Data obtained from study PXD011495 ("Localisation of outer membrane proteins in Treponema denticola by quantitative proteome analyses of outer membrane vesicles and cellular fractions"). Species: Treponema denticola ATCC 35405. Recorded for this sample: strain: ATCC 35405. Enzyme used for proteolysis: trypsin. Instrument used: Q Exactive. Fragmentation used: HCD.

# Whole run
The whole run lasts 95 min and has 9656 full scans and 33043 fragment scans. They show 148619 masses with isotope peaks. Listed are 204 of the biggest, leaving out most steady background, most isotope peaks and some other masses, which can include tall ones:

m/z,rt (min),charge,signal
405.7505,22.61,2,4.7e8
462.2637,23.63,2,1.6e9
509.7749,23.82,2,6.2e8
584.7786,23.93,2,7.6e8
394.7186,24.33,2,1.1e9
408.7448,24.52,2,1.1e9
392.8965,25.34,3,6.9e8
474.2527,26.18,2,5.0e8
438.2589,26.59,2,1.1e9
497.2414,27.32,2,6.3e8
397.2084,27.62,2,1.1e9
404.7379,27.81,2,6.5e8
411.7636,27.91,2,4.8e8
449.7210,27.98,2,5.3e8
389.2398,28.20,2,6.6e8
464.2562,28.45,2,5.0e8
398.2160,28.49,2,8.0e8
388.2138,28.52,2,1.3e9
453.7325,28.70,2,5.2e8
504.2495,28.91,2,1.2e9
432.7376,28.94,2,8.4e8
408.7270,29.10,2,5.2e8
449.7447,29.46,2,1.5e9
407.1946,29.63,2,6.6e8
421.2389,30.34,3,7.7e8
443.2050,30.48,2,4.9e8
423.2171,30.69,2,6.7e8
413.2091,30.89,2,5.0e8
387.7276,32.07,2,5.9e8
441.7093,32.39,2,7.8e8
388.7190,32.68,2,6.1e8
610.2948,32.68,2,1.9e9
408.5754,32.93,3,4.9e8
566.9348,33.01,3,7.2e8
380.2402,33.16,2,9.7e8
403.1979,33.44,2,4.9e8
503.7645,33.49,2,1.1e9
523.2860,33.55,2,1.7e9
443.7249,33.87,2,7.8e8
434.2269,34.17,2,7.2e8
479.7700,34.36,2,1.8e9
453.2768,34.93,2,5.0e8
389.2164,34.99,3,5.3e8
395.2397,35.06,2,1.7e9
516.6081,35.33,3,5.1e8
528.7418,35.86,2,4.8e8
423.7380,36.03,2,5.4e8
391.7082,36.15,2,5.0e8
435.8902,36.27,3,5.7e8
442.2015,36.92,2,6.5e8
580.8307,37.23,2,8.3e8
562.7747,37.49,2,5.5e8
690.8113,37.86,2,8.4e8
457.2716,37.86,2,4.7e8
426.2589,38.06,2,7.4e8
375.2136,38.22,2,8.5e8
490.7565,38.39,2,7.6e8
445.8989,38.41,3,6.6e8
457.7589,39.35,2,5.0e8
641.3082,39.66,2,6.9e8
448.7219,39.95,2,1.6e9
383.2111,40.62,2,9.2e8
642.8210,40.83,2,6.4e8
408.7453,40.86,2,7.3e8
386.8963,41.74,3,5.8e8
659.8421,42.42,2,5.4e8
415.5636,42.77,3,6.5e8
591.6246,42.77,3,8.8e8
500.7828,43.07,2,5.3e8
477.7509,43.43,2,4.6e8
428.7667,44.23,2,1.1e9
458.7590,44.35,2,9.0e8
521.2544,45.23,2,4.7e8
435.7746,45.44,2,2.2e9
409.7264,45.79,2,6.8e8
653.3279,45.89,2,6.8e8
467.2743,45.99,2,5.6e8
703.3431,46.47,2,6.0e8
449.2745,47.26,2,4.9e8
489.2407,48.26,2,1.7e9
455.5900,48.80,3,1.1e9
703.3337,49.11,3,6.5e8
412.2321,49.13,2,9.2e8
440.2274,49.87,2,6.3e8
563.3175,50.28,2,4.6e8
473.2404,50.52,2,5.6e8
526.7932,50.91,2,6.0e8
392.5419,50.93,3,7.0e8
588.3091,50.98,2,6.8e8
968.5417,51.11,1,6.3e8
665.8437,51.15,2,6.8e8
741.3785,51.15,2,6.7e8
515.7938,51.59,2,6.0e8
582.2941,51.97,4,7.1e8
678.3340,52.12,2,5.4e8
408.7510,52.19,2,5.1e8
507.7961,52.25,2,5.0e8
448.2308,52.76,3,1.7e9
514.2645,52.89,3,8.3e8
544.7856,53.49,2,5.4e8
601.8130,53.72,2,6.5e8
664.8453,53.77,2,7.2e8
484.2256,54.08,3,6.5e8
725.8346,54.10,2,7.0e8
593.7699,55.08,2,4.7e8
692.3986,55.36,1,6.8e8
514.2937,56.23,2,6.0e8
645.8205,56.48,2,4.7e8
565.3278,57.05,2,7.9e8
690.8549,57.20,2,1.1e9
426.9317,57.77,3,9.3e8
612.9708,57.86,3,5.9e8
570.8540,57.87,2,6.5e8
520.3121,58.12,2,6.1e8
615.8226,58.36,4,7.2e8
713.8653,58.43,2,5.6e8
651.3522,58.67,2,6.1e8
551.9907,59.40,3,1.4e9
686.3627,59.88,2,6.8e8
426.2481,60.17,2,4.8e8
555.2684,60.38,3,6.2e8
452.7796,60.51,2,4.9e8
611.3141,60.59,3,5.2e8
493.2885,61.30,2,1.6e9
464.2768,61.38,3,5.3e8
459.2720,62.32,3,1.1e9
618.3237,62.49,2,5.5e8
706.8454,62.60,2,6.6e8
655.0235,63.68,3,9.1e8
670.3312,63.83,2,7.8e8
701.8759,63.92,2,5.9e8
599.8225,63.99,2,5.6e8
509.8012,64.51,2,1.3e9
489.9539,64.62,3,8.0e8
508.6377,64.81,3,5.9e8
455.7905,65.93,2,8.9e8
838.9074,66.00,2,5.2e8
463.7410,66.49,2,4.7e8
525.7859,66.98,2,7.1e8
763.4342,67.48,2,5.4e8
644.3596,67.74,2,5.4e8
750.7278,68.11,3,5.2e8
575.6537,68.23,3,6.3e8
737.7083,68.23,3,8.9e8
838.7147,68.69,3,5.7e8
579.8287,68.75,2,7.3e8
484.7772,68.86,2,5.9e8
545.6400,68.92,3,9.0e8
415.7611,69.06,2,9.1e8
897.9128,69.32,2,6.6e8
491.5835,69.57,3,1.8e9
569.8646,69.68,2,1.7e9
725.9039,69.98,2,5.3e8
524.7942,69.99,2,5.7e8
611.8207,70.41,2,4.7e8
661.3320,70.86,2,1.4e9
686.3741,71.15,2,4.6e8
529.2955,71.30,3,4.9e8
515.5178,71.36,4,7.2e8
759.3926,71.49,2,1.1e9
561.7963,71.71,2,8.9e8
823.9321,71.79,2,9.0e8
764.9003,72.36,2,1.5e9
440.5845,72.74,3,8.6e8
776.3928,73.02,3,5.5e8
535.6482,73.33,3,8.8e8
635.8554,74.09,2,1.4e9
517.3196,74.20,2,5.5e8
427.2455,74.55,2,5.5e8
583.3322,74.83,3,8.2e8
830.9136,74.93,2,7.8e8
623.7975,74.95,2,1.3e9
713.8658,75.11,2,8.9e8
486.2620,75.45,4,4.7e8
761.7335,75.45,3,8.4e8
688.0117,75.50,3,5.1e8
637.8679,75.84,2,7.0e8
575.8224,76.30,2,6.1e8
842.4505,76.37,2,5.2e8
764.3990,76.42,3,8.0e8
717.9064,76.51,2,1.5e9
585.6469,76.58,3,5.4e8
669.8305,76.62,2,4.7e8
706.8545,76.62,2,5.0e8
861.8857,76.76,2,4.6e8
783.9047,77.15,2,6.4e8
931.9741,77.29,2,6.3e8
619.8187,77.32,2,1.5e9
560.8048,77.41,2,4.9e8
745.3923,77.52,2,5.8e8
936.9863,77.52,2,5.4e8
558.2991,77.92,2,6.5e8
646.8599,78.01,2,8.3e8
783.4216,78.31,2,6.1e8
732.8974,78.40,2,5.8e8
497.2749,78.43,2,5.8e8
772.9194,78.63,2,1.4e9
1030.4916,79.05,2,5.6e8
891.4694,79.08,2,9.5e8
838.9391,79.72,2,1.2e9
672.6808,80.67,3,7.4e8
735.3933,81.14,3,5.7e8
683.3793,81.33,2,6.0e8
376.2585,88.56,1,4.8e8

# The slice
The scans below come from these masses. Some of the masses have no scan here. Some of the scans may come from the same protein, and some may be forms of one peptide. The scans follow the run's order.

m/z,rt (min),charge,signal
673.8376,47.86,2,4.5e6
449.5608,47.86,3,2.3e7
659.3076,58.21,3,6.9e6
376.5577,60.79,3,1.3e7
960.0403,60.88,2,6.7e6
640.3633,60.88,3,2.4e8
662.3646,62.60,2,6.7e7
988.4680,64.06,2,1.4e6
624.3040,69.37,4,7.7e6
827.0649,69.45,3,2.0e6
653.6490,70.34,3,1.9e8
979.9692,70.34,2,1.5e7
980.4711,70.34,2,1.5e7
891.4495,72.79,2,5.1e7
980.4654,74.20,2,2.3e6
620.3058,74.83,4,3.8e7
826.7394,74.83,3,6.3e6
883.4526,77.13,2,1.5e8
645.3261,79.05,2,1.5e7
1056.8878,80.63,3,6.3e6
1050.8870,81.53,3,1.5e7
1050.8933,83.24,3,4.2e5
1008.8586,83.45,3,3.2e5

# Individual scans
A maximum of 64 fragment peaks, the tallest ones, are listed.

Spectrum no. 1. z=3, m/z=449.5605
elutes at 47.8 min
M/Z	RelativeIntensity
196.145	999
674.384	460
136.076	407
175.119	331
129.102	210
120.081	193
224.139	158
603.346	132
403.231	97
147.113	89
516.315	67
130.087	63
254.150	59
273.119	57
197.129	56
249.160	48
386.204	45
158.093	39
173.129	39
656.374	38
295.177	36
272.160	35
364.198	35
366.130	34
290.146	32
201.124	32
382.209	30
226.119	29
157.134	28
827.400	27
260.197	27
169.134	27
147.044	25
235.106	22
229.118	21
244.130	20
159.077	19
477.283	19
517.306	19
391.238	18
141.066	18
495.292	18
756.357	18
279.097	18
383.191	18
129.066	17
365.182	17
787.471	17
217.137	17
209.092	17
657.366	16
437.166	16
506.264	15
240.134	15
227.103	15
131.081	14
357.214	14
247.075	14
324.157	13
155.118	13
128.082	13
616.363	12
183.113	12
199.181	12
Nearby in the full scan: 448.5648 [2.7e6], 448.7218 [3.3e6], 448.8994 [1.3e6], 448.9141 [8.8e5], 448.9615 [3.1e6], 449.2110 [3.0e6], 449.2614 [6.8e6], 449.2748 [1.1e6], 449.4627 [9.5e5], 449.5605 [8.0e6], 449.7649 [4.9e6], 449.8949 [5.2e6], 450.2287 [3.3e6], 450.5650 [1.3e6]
Putative peptide: YLDKASYDMIK
ID confidence: 0.99
Close rivals: n/a
Protein: Membrane lipoprotein TmpC, putative (TDE_1950, Q73LB5)
Peaks accounted for: y1 (147.113) | y2 (260.197) | y3 (391.238) | y4 (506.264) | y6 (756.357) | y7 (827.400) | y1-H2O (129.102) | y1-NH3 (130.087) | a2 (249.160) | immonium Y (136.076)

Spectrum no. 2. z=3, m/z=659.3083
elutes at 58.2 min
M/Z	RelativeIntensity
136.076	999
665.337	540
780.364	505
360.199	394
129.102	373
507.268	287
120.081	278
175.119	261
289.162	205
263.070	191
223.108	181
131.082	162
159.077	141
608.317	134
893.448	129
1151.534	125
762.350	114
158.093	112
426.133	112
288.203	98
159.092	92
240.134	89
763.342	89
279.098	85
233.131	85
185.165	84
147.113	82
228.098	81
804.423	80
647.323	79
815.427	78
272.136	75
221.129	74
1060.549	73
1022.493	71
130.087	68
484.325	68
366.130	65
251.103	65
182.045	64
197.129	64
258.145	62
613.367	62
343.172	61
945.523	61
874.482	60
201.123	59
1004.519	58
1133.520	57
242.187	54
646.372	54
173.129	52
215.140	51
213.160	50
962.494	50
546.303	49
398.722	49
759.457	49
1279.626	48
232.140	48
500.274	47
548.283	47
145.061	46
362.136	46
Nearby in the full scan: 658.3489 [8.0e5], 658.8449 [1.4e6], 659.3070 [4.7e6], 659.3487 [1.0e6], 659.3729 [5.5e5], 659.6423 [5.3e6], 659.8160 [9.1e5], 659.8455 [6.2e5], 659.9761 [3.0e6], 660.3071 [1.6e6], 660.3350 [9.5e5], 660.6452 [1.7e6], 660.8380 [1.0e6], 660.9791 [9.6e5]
Putative peptide: ASYDM[Oxidation]IKEELN[Deamidated]GTFAGGR
ID confidence: 0.99
Close rivals: n/a
Protein: Membrane lipoprotein TmpC, putative (TDE_1950, Q73LB5)
Peaks accounted for: y1 (175.119) | y2 (232.140) | y3 (289.162) | y4 (360.199) | y5 (507.268) | y6 (608.317) | y7 (665.337) | y8 (780.364) | y9 (893.448) | y10 (1022.493) | y11 (1151.534) | y12 (1279.626) | b2 (159.077) | y1-NH3 (158.093) | y3-NH3 (272.136) | y4-NH3 (343.172) | y7-H2O (647.323) | y8-H2O (762.350) | y8-NH3 (763.342) | y11-H2O (1133.520) | a2 (131.082) | int SY-CO (223.108) | int KE-H2O (240.134) | int IK (242.187) | int SY (251.103) | int KE (258.145) | int DM[Oxidation] (263.070) | int YD (279.098) | int SYD (366.130) | int YDM[Oxidation] (426.133) | int IKEE (500.274) | immonium F (120.081) | immonium Y (136.076)

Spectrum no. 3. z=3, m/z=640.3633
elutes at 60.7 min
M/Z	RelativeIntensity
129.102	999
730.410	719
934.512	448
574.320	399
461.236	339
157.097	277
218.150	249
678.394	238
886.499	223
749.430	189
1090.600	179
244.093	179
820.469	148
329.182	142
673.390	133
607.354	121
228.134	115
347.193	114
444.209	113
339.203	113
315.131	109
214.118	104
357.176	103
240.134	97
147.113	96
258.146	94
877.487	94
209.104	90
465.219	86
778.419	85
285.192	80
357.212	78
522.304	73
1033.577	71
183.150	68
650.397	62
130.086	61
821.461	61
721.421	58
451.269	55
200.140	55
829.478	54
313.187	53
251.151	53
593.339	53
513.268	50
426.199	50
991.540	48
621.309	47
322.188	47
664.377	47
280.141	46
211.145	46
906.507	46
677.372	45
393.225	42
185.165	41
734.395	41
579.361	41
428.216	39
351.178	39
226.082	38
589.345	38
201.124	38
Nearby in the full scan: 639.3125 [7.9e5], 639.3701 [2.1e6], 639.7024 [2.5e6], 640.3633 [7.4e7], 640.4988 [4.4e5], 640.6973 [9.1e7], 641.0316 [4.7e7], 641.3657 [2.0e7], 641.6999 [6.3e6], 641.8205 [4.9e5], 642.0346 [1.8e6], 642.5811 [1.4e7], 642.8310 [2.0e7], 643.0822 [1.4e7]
Putative peptide: GVTVIHAAAGGVGVGVINEAK
ID confidence: 0.99
Close rivals: n/a
Protein: Membrane lipoprotein TmpC, putative (TDE_1950, Q73LB5)
Peaks accounted for: y1 (147.113) | y2 (218.150) | y3 (347.193) | y4 (461.236) | y5 (574.320) | y6 (673.390) | y7 (730.410) | y8 (829.478) | y9 (886.499) | b2 (157.097) | b3 (258.146) | b4 (357.212) | b6 (607.354) | b7 (678.394) | b8 (749.430) | b9 (820.469) | b10 (877.487) | b11 (934.512) | b12 (1033.577) | b13 (1090.600) | y1-NH3 (130.086) | y2-H2O (200.140) | y2-NH3 (201.124) | y3-H2O (329.182) | y4-NH3 (444.209) | b3-H2O (240.134) | b4-H2O (339.203) | b6-H2O (589.345) | b16-H2O^2 (664.377) | a2 (129.102) | a6 (579.361) | a7 (650.397) | int HA (209.104) | int AAA (214.118) | int NE-H2O (226.082) | int IN (228.134) | int NE (244.093) | int IH (251.151) | int HAA (280.141) | int GVGV (313.187) | int NEA (315.131) | int IHA (322.188) | int HAAA (351.178) | int INE (357.176) | int IHAA (393.225) | int INEA (428.216) | int TVIH (451.269)

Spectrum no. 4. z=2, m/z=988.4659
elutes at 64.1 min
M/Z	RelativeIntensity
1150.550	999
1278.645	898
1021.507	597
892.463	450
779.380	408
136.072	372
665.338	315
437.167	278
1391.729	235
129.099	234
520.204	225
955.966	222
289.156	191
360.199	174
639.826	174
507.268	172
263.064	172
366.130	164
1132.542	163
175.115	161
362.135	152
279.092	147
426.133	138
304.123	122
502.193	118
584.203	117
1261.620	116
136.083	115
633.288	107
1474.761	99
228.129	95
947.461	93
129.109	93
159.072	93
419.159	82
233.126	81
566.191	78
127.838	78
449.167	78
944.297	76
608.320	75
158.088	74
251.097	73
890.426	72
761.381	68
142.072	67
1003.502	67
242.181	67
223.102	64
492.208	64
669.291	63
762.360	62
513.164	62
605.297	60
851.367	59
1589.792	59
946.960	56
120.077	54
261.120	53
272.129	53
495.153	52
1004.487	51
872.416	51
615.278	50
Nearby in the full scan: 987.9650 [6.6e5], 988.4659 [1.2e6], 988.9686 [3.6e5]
Putative peptide: ASYDM[Oxidation]IKEELNGTFAGGR selected as M+1
ID confidence: 0.99
Close rivals: n/a
Protein: Membrane lipoprotein TmpC, putative (TDE_1950, Q73LB5)
Peaks accounted for: y4 (360.199) | y5 (507.268) | y6 (608.320) | y7 (665.338) | y8 (779.380) | y9 (892.463) | y10 (1021.507) | y11 (1150.550) | y12 (1278.645) | y12^2 (639.826) | y13 (1391.729) | b4 (437.167) | b5 (584.203) | y8-NH3 (762.360) | y10-H2O (1003.502) | y10-NH3 (1004.487) | y11-H2O (1132.542) | y12-NH3 (1261.620) | y14-CH4SO (1474.761) | y15-CH4SO (1589.792) | b4-H2O (419.159) | b5-CH4SO (520.204) | b5-H2O (566.191) | b6-CH4SO (633.288) | b7-CH4SO (761.381) | b8-CH4SO (890.426) | parent-CH4SO^2 (955.966) | int SYD (366.130) | int YDM[Oxidation] (426.133) | int SYDM[Oxidation] (513.164)

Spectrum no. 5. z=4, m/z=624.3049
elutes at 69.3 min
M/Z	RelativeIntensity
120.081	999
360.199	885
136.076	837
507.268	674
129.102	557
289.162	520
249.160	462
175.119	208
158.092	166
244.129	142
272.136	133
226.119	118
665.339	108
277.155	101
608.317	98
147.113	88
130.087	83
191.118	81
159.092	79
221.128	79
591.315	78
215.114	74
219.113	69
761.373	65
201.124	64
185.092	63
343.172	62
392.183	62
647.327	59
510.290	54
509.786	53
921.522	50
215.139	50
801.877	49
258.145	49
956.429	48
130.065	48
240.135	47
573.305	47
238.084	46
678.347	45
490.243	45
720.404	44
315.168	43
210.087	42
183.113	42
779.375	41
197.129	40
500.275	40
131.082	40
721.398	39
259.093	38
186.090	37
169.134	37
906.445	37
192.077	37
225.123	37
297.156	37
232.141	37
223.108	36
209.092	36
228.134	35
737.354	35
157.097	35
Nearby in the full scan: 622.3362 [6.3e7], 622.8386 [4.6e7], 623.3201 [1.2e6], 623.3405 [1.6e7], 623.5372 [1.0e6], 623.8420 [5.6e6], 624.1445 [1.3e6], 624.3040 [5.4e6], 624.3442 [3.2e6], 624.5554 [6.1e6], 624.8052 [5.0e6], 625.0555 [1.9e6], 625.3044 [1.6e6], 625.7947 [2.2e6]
Against scan 2, this peptide measures about 518.29 Da heavier. The peaks in common include scan 2's y1, y2, y3, y4, y5, y6 and y7.
Putative peptide: YLDKASYDM[Oxidation]IKEELNGTFAGGR
ID confidence: 0.99
Close rivals: n/a
Protein: Membrane lipoprotein TmpC, putative (TDE_1950, Q73LB5)
Peaks accounted for: y1 (175.119) | y2 (232.141) | y3 (289.162) | y4 (360.199) | y5 (507.268) | y6 (608.317) | y7 (665.339) | y8 (779.375) | b2 (277.155) | b3 (392.183) | b5 (591.315) | b6 (678.347) | b12^2 (737.354) | b13^2 (801.877) | y1-NH3 (158.092) | y2-NH3 (215.114) | y3-NH3 (272.136) | y4-NH3 (343.172) | y5-NH3 (490.243) | y7-H2O (647.327) | y8-H2O (761.373) | b5-H2O (573.305) | a2 (249.160) | int FA-CO (191.118) | int FA (219.113) | int LN (228.134) | int KE-H2O (240.135) | int DK (244.129) | int KE (258.145) | int EE (259.093) | int DKA (315.168) | int IKEE (500.275) | immonium F (120.081) | immonium Y (136.076)

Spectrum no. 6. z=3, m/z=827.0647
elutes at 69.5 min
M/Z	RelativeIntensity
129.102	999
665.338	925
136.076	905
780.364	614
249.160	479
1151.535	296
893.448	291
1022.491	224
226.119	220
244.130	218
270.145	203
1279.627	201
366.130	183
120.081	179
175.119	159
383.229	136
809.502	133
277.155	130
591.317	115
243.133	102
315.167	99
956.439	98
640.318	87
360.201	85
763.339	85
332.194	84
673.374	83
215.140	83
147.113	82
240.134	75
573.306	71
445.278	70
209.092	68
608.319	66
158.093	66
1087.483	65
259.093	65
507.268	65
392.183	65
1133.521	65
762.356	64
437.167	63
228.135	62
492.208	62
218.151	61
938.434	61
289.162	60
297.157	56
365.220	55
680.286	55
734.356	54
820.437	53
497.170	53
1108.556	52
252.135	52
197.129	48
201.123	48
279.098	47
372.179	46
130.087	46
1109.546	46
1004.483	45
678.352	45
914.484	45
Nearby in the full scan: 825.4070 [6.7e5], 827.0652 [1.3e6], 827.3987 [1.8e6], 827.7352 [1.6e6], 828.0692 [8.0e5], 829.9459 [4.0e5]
Compared with scan 5, the neutral mass is about 15.02 Da lighter. Shared peaks include that scan's b5, b6, y1, y3, y4, y5, y6 and y7.
Putative peptide: YLDKASYDMIKEELN[Deamidated]GTFAGGR
ID confidence: 0.99
Close rivals: n/a
Protein: Membrane lipoprotein TmpC, putative (TDE_1950, Q73LB5)
Peaks accounted for: y1 (175.119) | y3 (289.162) | y4 (360.201) | y5 (507.268) | y6 (608.319) | y7 (665.338) | y8 (780.364) | y9 (893.448) | y10 (1022.491) | y11 (1151.535) | y12 (1279.627) | y12^2 (640.318) | b2 (277.155) | b3 (392.183) | b5 (591.317) | b6 (678.352) | b8 (956.439) | b9 (1087.483) | y1-NH3 (158.093) | y8-H2O (762.356) | y8-NH3 (763.339) | y10-H2O (1004.483) | y11-H2O (1133.521) | b5-H2O (573.306) | b8-H2O (938.434) | a2 (249.160) | int EL-CO (215.140) | int EL (243.133) | int DK (244.130) | int EE (259.093) | int YD (279.098) | int DKA (315.167) | int SYD (366.130) | int EEL (372.179) | int ASYD (437.167) | int SYDM (497.170) | immonium F (120.081) | immonium Y (136.076)

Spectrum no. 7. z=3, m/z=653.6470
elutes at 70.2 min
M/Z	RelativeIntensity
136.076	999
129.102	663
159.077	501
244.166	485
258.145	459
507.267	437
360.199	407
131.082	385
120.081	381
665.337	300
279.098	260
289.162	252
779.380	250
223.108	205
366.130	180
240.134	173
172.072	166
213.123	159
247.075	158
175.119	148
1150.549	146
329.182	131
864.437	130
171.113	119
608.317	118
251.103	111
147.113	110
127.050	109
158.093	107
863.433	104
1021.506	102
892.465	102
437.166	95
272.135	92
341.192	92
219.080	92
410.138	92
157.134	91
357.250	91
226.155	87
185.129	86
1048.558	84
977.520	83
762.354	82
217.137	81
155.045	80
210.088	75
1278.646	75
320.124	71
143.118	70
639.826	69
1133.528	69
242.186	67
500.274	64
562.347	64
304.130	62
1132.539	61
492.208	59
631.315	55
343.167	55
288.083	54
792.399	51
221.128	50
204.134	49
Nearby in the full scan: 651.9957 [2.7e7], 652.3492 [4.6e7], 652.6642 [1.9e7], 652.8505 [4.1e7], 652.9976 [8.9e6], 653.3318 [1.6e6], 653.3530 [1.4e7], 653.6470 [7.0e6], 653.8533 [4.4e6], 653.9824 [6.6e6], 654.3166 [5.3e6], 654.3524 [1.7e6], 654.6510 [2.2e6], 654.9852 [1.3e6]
Relative to scan 2, this peptide measures about 16.98 Da lighter. Recurring here: that scan's b2, y1, y3, y4, y5, y6 and y7.
Putative peptide: ASYDMIKEELNGTFAGGR
ID confidence: 0.99
Close rivals: n/a
Protein: Membrane lipoprotein TmpC, putative (TDE_1950, Q73LB5)
Peaks accounted for: y1 (175.119) | y3 (289.162) | y4 (360.199) | y5 (507.267) | y6 (608.317) | y7 (665.337) | y8 (779.380) | y9 (892.465) | y10 (1021.506) | y11 (1150.549) | y12 (1278.646) | y12^2 (639.826) | b2 (159.077) | b4 (437.166) | y1-NH3 (158.093) | y3-NH3 (272.135) | y8-NH3 (762.354) | y11-H2O (1132.539) | y11-NH3 (1133.528) | y12-NH3^2 (631.315) | b3-H2O (304.130) | a2 (131.082) | int NG (172.072) | int DM-CO (219.080) | int SY-CO (223.108) | int KE-H2O (240.134) | int IK (242.186) | int DM (247.075) | int SY (251.103) | int KE (258.145) | int YD (279.098) | int SYD (366.130) | int YDM (410.138) | int IKEE (500.274) | immonium F (120.081) | immonium Y (136.076)

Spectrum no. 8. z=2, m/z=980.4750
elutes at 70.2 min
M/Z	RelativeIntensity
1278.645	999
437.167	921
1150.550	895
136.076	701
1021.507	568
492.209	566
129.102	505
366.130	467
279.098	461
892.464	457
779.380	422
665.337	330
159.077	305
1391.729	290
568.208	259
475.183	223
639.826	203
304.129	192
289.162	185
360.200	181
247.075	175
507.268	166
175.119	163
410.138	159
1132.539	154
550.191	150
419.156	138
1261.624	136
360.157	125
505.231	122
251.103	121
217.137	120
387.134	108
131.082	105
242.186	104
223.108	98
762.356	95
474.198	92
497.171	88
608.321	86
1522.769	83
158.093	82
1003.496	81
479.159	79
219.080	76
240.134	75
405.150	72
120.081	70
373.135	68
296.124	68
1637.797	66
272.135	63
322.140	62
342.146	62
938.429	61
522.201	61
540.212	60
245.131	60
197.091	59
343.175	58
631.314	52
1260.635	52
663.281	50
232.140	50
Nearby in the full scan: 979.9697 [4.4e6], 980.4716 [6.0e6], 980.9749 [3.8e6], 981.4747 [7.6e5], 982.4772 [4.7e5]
Putative peptide: ASYDMIKEELNGTFAGGR selected as M+1
ID confidence: 0.99
Close rivals: n/a
Protein: Membrane lipoprotein TmpC, putative (TDE_1950, Q73LB5)
Peaks accounted for: y1 (175.119) | y2 (232.140) | y3 (289.162) | y4 (360.200) | y5 (507.268) | y6 (608.321) | y7 (665.337) | y8 (779.380) | y9 (892.464) | y10 (1021.507) | y11 (1150.550) | y12 (1278.645) | y12^2 (639.826) | y13 (1391.729) | y14 (1522.769) | y15 (1637.797) | b2 (159.077) | b3 (322.140) | b4 (437.167) | b5 (568.208) | b8 (938.429) | y1-NH3 (158.093) | y3-NH3 (272.135) | y4-NH3 (343.175) | y8-NH3 (762.356) | y10-H2O (1003.496) | y11-H2O (1132.539) | y12-H2O (1260.635) | y12-NH3 (1261.624) | y12-NH3^2 (631.314) | b3-H2O (304.129) | b4-H2O (419.156) | b5-H2O (550.191) | b6-H2O (663.281) | a2 (131.082) | a5 (540.212) | int MI-CO (217.137) | int DM-CO (219.080) | int SY-CO (223.108) | int IK (242.186) | int MI (245.131) | int DM (247.075) | int SY (251.103) | int YD (279.098) | int DMI (360.157) | int SYD (366.130) | int YDM (410.138) | int SYDM (497.171) | immonium F (120.081) | immonium Y (136.076)

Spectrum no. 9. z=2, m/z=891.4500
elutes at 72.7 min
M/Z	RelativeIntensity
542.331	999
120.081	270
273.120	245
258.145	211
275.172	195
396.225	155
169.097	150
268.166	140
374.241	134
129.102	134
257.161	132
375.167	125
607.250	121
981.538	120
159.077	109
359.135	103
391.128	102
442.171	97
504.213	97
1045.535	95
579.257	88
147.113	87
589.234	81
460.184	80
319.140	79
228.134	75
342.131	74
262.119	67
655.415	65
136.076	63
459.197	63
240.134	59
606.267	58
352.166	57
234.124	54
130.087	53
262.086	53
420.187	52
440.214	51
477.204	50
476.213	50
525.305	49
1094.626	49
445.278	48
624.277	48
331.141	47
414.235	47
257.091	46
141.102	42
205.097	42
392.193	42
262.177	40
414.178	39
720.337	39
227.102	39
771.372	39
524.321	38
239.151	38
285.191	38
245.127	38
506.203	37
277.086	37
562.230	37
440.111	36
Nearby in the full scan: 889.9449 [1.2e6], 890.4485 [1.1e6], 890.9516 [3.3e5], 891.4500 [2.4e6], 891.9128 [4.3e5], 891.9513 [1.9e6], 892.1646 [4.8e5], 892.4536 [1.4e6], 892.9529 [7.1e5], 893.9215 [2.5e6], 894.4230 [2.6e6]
Putative peptide: TGNFGFIGGM[Oxidation]EIPAVQK
ID confidence: 0.99
Close rivals: n/a
Protein: Membrane lipoprotein TmpC, putative (TDE_1950, Q73LB5)
Peaks accounted for: y1 (147.113) | y2 (275.172) | y3 (374.241) | y4 (445.278) | y5 (542.331) | y6 (655.415) | y10 (1045.535) | b2 (159.077) | b3 (273.120) | b4 (420.187) | b6 (624.277) | y1-H2O (129.102) | y1-NH3 (130.087) | y2-H2O (257.161) | y2-NH3 (258.145) | y5-NH3 (525.305) | y10-CH4SO (981.538) | y11-CH4SO (1094.626) | b5-H2O (459.197) | b5-NH3 (460.184) | b6-H2O (606.267) | b6-NH3 (607.250) | b7-NH3 (720.337) | a3 (245.127) | a4 (392.193) | int PA-CO (141.102) | int PA (169.097) | int FG (205.097) | int VQ (228.134) | int NF-CO (234.124) | int GGM[Oxidation] (262.086) | int NF (262.119) | int PAV (268.166) | int M[Oxidation]E (277.086) | int GNF (319.140) | int FGF (352.166) | int IGGM[Oxidation] (375.167) | int GGM[Oxidation]E (391.128) | int PAVQ (396.225) | immonium F (120.081)

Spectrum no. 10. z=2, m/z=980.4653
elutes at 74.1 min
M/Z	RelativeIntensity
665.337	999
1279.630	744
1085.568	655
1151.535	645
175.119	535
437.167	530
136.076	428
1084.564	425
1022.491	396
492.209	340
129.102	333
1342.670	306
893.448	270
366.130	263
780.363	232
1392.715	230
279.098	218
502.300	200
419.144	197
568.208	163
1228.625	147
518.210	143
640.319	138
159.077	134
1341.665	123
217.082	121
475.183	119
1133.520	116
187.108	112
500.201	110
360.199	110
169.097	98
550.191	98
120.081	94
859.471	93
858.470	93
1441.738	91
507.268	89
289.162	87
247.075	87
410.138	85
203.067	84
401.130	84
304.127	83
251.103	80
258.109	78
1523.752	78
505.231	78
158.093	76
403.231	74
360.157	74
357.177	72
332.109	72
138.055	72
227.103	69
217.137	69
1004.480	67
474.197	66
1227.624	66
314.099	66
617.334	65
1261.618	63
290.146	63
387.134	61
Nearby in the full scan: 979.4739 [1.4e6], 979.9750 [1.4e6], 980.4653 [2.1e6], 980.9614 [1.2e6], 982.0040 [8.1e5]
Against scan 7, this peptide measures about 1.00 Da heavier. The peaks in common include that scan's b2, b4, y1, y3, y4, y5 and y7. Moved by the same mass: scan 7's y8 to 780.363, y9 to 893.448, y10 to 1022.491, y11 to 1151.535, y12 to 1279.630.
Putative peptide: ASYDMIKEELN[Deamidated]GTFAGGR
ID confidence: 0.99
Close rivals: n/a
Protein: Membrane lipoprotein TmpC, putative (TDE_1950, Q73LB5)
Peaks accounted for: y1 (175.119) | y3 (289.162) | y4 (360.199) | y5 (507.268) | y7 (665.337) | y8 (780.363) | y9 (893.448) | y10 (1022.491) | y11 (1151.535) | y12 (1279.630) | y12^2 (640.319) | y13 (1392.715) | y14 (1523.752) | b2 (159.077) | b4 (437.167) | b5 (568.208) | y1-NH3 (158.093) | y10-H2O (1004.480) | y11-H2O (1133.520) | y12-H2O (1261.618) | b3-H2O (304.127) | b5-H2O (550.191) | int DM (247.075) | int SY (251.103) | int YD (279.098) | int DMI (360.157) | int SYD (366.130) | int YDM (410.138) | immonium F (120.081) | immonium Y (136.076)

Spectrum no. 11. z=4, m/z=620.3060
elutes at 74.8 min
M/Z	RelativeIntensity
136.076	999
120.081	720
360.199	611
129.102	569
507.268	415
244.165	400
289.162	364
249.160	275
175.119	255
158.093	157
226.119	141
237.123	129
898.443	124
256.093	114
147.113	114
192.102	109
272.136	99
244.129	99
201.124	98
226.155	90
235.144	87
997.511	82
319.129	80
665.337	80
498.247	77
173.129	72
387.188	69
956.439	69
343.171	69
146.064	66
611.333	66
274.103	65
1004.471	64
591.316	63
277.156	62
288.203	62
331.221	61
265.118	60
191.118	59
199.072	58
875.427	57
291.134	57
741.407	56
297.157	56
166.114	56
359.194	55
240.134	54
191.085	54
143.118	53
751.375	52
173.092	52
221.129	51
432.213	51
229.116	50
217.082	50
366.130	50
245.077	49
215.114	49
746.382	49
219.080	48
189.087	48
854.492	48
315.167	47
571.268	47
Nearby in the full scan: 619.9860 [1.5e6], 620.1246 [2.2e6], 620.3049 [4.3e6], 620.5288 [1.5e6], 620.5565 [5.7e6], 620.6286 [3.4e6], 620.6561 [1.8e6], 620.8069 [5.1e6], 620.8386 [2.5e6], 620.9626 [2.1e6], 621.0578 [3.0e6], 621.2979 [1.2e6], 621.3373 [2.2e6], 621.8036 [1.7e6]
Against scan 6, the neutral mass is about 0.98 Da lighter. The peaks in common include scan 6's b2, b5, b8, y1, y3, y4, y5 and y7.
Putative peptide: YLDKASYDMIKEELNGTFAGGR
ID confidence: 0.90
Close rivals: n/a
Protein: Membrane lipoprotein TmpC, putative (TDE_1950, Q73LB5)
Peaks accounted for: y1 (175.119) | y3 (289.162) | y4 (360.199) | y5 (507.268) | y7 (665.337) | b2 (277.156) | b5 (591.316) | b8 (956.439) | y1-NH3 (158.093) | y2-NH3 (215.114) | y3-NH3 (272.136) | y4-NH3 (343.171) | a2 (249.160) | int DK (244.129) | int DKA (315.167) | int SYD (366.130) | int KEE (387.188) | immonium F (120.081) | immonium Y (136.076)

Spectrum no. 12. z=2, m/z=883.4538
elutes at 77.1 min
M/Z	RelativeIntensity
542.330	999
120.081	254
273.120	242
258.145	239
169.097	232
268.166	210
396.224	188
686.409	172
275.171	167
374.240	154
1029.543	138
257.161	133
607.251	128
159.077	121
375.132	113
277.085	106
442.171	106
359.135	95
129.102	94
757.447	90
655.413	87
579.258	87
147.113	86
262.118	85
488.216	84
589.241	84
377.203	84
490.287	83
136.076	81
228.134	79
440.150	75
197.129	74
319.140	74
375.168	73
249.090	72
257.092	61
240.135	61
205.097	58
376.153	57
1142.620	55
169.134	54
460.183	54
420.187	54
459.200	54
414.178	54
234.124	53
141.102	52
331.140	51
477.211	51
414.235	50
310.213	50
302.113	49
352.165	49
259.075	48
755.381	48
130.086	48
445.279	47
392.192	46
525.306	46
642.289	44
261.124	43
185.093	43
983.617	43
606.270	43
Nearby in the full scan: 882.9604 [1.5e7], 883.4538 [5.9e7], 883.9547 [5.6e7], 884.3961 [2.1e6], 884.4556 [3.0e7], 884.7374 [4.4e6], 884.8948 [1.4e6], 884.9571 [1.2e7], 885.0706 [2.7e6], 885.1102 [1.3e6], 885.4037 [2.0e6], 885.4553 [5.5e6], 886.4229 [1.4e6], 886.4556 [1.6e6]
Against scan 9, the neutral mass is about 15.99 Da lighter. Shared peaks include scan 9's b3, b4, y1, y2, y3, y4, y5 and y6. Moved by the same mass: scan 9's y10 to 1029.543.
Putative peptide: TGNFGFIGGMEIPAVQK
ID confidence: 0.99
Close rivals: n/a
Protein: Membrane lipoprotein TmpC, putative (TDE_1950, Q73LB5)
Peaks accounted for: y1 (147.113) | y2 (275.171) | y3 (374.240) | y4 (445.279) | y5 (542.330) | y6 (655.413) | y10 (1029.543) | y11 (1142.620) | b2 (159.077) | b3 (273.120) | b4 (420.187) | b5 (477.211) | y1-H2O (129.102) | y1-NH3 (130.086) | y2-H2O (257.161) | y2-NH3 (258.145) | y5-NH3 (525.306) | b5-H2O (459.200) | b5-NH3 (460.183) | b6-H2O (606.270) | b6-NH3 (607.251) | a4 (392.192) | int PA-CO (141.102) | int PA (169.097) | int FG (205.097) | int VQ (228.134) | int NF-CO (234.124) | int NF (262.118) | int PAV (268.166) | int GNF (319.140) | int FGF (352.165) | int GGME (375.132) | int PAVQ (396.224) | immonium F (120.081)

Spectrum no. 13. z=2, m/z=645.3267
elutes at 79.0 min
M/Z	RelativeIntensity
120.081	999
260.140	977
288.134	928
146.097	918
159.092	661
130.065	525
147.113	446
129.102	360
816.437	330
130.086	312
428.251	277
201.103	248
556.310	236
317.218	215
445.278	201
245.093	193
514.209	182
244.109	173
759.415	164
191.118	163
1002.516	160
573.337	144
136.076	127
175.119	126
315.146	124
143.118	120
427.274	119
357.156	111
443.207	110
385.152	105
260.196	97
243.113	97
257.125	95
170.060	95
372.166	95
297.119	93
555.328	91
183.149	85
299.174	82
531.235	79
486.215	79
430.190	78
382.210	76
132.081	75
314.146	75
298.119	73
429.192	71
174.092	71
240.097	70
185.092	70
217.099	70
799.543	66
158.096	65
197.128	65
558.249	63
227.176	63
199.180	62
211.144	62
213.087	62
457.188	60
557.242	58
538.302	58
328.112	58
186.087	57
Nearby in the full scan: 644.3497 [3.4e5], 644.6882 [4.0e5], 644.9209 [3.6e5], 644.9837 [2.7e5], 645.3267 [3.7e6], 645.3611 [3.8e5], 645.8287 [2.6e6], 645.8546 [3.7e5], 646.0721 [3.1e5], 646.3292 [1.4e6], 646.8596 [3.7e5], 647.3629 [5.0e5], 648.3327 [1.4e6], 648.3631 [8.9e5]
Putative peptide: [Delta:H(2)C(2)]-FNWGWQQGIK
ID confidence: 0.85
Close rivals: n/a
Protein: Membrane lipoprotein TmpC, putative (TDE_1950, Q73LB5)
Peaks accounted for: y1 (147.113) | y2 (260.196) | y3 (317.218) | y4 (445.278) | y5 (573.337) | y6 (759.415) | y7 (816.437) | y8 (1002.516) | b1 (174.092) | b2 (288.134) | b4 (531.235) | y1-H2O (129.102) | y1-NH3 (130.086) | y4-NH3 (428.251) | y5-NH3 (556.310) | b3-NH3 (457.188) | b4-NH3 (514.209) | a1 (146.097) | a2 (260.140) | int QG (186.087) | int WG (244.109) | int QQ (257.125) | int QGI (299.174) | int QQG (314.146) | int WQ (315.146) | int GWQ (372.166) | int WGW (430.190) | int WQQ (443.207) | int WGWQ (558.249) | immonium F (120.081) | immonium W (159.092)

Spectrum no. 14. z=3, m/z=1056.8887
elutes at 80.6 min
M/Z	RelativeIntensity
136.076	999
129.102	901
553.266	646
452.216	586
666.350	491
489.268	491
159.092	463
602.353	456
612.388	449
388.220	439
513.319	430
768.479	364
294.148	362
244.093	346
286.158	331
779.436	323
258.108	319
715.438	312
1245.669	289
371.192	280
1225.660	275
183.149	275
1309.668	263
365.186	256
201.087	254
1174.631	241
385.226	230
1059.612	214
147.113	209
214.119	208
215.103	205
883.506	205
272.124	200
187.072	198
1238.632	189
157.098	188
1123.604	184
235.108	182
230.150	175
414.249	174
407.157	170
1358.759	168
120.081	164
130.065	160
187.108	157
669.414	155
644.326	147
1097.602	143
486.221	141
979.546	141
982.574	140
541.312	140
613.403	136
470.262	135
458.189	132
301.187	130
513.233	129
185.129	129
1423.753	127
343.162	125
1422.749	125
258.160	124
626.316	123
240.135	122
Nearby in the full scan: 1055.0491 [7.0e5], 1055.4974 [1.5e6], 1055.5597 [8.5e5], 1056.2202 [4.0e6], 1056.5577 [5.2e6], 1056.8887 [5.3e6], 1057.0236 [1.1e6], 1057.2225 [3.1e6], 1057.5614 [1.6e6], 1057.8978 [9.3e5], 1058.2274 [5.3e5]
Putative peptide: KVWVVGVDVDQYAEGVIADGSSIILTSAM[Oxidation]K selected as M+2
ID confidence: 0.99
Close rivals: n/a
Protein: Membrane lipoprotein TmpC, putative (TDE_1950, Q73LB5)
Peaks accounted for: y1 (147.113) | y2 (294.148) | y3 (365.186) | y4 (452.216) | y5 (553.266) | y6 (666.350) | y7 (779.436) | y9 (979.546) | y11 (1123.604) | y12 (1238.632) | y13 (1309.668) | y14 (1422.749) | b3 (414.249) | b4 (513.319) | b5 (612.388) | b6 (669.414) | b7 (768.479) | b8 (883.506) | b9 (982.574) | b10 (1097.602) | b11 (1225.660) | y1-H2O (129.102) | y2-CH4SO (230.150) | y3-CH4SO (301.187) | y4-CH4SO (388.220) | y5-CH4SO (489.268) | y6-CH4SO (602.353) | y7-CH4SO (715.438) | y11-CH4SO (1059.612) | y12-CH4SO (1174.631) | y13-CH4SO (1245.669) | y14-CH4SO (1358.759) | int VG (157.098) | int IA (185.129) | int EG (187.072) | int VD-CO (187.108) | int AE (201.087) | int VD (215.103) | int YA (235.108) | int DQ (244.093) | int AEG (258.108) | int VW-CO (258.160) | int GVD (272.124) | int VW (286.158) | int VDQ (343.162) | int VGVD (371.192) | int VWV (385.226) | int DQY (407.157) | int DVDQ (458.189) | immonium Y (136.076) | immonium W (159.092) | y14+i (1423.753)

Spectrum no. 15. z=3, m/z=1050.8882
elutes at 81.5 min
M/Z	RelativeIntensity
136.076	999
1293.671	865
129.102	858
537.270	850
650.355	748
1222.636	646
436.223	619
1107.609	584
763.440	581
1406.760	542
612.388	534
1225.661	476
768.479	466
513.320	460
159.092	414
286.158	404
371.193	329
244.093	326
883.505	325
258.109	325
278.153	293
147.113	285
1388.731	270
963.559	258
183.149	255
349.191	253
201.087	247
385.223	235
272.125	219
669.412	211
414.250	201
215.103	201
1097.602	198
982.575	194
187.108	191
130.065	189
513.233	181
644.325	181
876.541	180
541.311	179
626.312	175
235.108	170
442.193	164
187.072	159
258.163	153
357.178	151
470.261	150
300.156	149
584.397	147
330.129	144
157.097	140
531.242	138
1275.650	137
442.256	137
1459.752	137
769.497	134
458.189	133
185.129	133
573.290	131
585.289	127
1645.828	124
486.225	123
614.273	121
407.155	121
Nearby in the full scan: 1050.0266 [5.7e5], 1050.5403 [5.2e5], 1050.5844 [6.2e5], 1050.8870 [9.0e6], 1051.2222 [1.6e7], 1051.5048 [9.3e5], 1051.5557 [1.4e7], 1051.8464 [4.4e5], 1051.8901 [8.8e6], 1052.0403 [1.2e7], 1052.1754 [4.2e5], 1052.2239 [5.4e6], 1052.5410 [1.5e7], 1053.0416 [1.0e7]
Putative peptide: KVWVVGVDVDQYAEGVIADGSSIILTSAMK
ID confidence: 0.99
Close rivals: n/a
Protein: Membrane lipoprotein TmpC, putative (TDE_1950, Q73LB5)
Peaks accounted for: y1 (147.113) | y2 (278.153) | y3 (349.191) | y4 (436.223) | y5 (537.270) | y6 (650.355) | y7 (763.440) | y9 (963.559) | y11 (1107.609) | y12 (1222.636) | y13 (1293.671) | y14 (1406.760) | b3 (414.250) | b4 (513.320) | b5 (612.388) | b6 (669.412) | b7 (768.479) | b8 (883.505) | b8^2 (442.256) | b9 (982.575) | b10 (1097.602) | b11 (1225.661) | b12 (1388.731) | b13 (1459.752) | b15 (1645.828) | y1-H2O (129.102) | a5 (584.397) | int VG (157.097) | int IA (185.129) | int EG (187.072) | int VD-CO (187.108) | int AE (201.087) | int VD (215.103) | int YA (235.108) | int DQ (244.093) | int AEG (258.109) | int GVD (272.125) | int VW (286.158) | int IAD (300.156) | int DVD (330.129) | int AEGV (357.178) | int VGVD (371.193) | int VWV (385.223) | int DQY (407.155) | int DVDQ (458.189) | immonium Y (136.076) | immonium W (159.092)

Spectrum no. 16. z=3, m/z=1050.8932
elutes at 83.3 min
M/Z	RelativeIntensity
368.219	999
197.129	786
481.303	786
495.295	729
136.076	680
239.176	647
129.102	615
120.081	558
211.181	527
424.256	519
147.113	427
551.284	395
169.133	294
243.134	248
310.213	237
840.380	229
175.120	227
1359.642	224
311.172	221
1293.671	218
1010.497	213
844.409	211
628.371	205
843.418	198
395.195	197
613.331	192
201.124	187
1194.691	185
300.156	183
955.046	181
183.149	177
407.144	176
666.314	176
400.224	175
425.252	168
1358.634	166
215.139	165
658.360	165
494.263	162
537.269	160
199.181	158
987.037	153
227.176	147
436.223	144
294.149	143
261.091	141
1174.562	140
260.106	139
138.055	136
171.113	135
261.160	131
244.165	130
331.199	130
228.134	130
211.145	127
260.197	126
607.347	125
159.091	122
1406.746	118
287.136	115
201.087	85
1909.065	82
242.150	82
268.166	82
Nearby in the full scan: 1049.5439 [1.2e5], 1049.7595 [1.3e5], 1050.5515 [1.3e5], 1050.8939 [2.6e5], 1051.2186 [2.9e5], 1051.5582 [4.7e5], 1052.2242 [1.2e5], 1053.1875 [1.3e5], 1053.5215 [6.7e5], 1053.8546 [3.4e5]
Same precursor as scan 15, but 2 min later. Shared peaks include scan 15's y1, y4, y5, y13 and y14.
Putative peptide: KVWVVGVDVDQYAEGVIADGSSIILTSAMK
ID confidence: 0.60
Close rivals: n/a
Protein: Membrane lipoprotein TmpC, putative (TDE_1950, Q73LB5), if the peptide is right
Peaks accounted for: y1 (147.113) | y4 (436.223) | y5 (537.269) | y13 (1293.671) | y14 (1406.746) | b11^2 (613.331) | y1-H2O (129.102) | b2-NH3 (211.145) | immonium Y (136.076) | immonium W (159.091)

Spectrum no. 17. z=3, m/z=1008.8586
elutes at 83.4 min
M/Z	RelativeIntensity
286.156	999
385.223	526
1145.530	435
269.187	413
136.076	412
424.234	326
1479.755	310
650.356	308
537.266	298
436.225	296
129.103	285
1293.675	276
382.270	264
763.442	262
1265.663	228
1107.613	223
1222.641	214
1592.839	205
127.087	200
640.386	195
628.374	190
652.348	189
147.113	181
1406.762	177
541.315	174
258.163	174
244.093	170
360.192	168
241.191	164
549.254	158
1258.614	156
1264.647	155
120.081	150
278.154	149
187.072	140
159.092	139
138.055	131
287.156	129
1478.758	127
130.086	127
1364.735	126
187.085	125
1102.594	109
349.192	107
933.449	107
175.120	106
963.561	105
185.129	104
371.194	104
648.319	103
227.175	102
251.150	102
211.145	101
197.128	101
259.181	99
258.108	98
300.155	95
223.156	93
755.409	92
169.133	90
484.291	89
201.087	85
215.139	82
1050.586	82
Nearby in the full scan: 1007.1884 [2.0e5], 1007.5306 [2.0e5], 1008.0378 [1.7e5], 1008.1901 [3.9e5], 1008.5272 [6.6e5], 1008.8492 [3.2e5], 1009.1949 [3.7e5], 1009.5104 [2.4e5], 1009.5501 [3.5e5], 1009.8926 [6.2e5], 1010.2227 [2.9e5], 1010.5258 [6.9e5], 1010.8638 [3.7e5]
Putative peptide: VWVVGVDVDQYAEGVIADGSSIILTSAMK selected as M+2
ID confidence: 0.99
Close rivals: n/a
Protein: Membrane lipoprotein TmpC, putative (TDE_1950, Q73LB5)
Peaks accounted for: y1 (147.113) | y2 (278.154) | y3 (349.192) | y4 (436.225) | y5 (537.266) | y6 (650.356) | y7 (763.442) | y9 (963.561) | y10 (1050.586) | y11 (1107.613) | y12 (1222.641) | y13 (1293.675) | y14 (1406.762) | b2 (286.156) | b3 (385.223) | b4 (484.291) | b5 (541.315) | b6 (640.386) | b7 (755.409) | y1-H2O (129.103) | y1-NH3 (130.086) | a2 (258.163) | int IA (185.129) | int EG (187.072) | int LT-H2O (197.128) | int AE (201.087) | int LT (215.139) | int II (227.175) | int DQ (244.093) | int AEG (258.108) | int IAD (300.155) | int VGVD (371.194) | immonium Y (136.076) | immonium W (159.092)

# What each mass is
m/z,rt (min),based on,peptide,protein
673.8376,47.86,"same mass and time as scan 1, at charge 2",YLDKASYDMIK,"Membrane lipoprotein TmpC, putative (Q73LB5)"
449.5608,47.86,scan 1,YLDKASYDMIK,"Membrane lipoprotein TmpC, putative (Q73LB5)"
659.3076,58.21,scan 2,ASYDM[Oxidation]IKEELN[Deamidated]GTFAGGR,"Membrane lipoprotein TmpC, putative (Q73LB5)"
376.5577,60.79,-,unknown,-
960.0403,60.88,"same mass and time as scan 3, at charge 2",GVTVIHAAAGGVGVGVINEAK,"Membrane lipoprotein TmpC, putative (Q73LB5)"
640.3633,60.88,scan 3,GVTVIHAAAGGVGVGVINEAK,"Membrane lipoprotein TmpC, putative (Q73LB5)"
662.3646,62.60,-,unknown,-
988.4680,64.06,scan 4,ASYDM[Oxidation]IKEELNGTFAGGR selected as M+1,"Membrane lipoprotein TmpC, putative (Q73LB5)"
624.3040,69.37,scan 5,YLDKASYDM[Oxidation]IKEELNGTFAGGR,"Membrane lipoprotein TmpC, putative (Q73LB5)"
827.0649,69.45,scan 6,YLDKASYDMIKEELN[Deamidated]GTFAGGR,"Membrane lipoprotein TmpC, putative (Q73LB5)"
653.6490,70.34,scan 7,ASYDMIKEELNGTFAGGR,"Membrane lipoprotein TmpC, putative (Q73LB5)"
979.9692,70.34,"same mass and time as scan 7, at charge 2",ASYDMIKEELNGTFAGGR,"Membrane lipoprotein TmpC, putative (Q73LB5)"
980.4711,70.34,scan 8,ASYDMIKEELNGTFAGGR selected as M+1,"Membrane lipoprotein TmpC, putative (Q73LB5)"
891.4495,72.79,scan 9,TGNFGFIGGM[Oxidation]EIPAVQK,"Membrane lipoprotein TmpC, putative (Q73LB5)"
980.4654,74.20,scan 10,ASYDMIKEELN[Deamidated]GTFAGGR,"Membrane lipoprotein TmpC, putative (Q73LB5)"
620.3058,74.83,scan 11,YLDKASYDMIKEELNGTFAGGR,"Membrane lipoprotein TmpC, putative (Q73LB5)"
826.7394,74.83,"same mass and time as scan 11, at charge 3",YLDKASYDMIKEELNGTFAGGR,"Membrane lipoprotein TmpC, putative (Q73LB5)"
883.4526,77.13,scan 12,TGNFGFIGGMEIPAVQK,"Membrane lipoprotein TmpC, putative (Q73LB5)"
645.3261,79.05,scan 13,[Delta:H(2)C(2)]-FNWGWQQGIK,"Membrane lipoprotein TmpC, putative (Q73LB5)"
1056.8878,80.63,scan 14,KVWVVGVDVDQYAEGVIADGSSIILTSAM[Oxidation]K selected as M+2,"Membrane lipoprotein TmpC, putative (Q73LB5)"
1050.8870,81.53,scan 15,KVWVVGVDVDQYAEGVIADGSSIILTSAMK,"Membrane lipoprotein TmpC, putative (Q73LB5)"
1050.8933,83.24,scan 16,KVWVVGVDVDQYAEGVIADGSSIILTSAMK (uncertain),"Membrane lipoprotein TmpC, putative (Q73LB5), if the peptide is right"
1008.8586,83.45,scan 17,VWVVGVDVDQYAEGVIADGSSIILTSAMK selected as M+2,"Membrane lipoprotein TmpC, putative (Q73LB5)"

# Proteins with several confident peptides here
- Scans 1, 2, 3, 4, 5, 6, 7, 8, 9, 10, 11, 12, 13, 14, 15 and 17: 8 peptides of Membrane lipoprotein TmpC, putative (TDE_1950, Q73LB5). These scans cover residues 161-187, 227-247 and 255-306 of its 357 residues. Scan 16 may belong here too.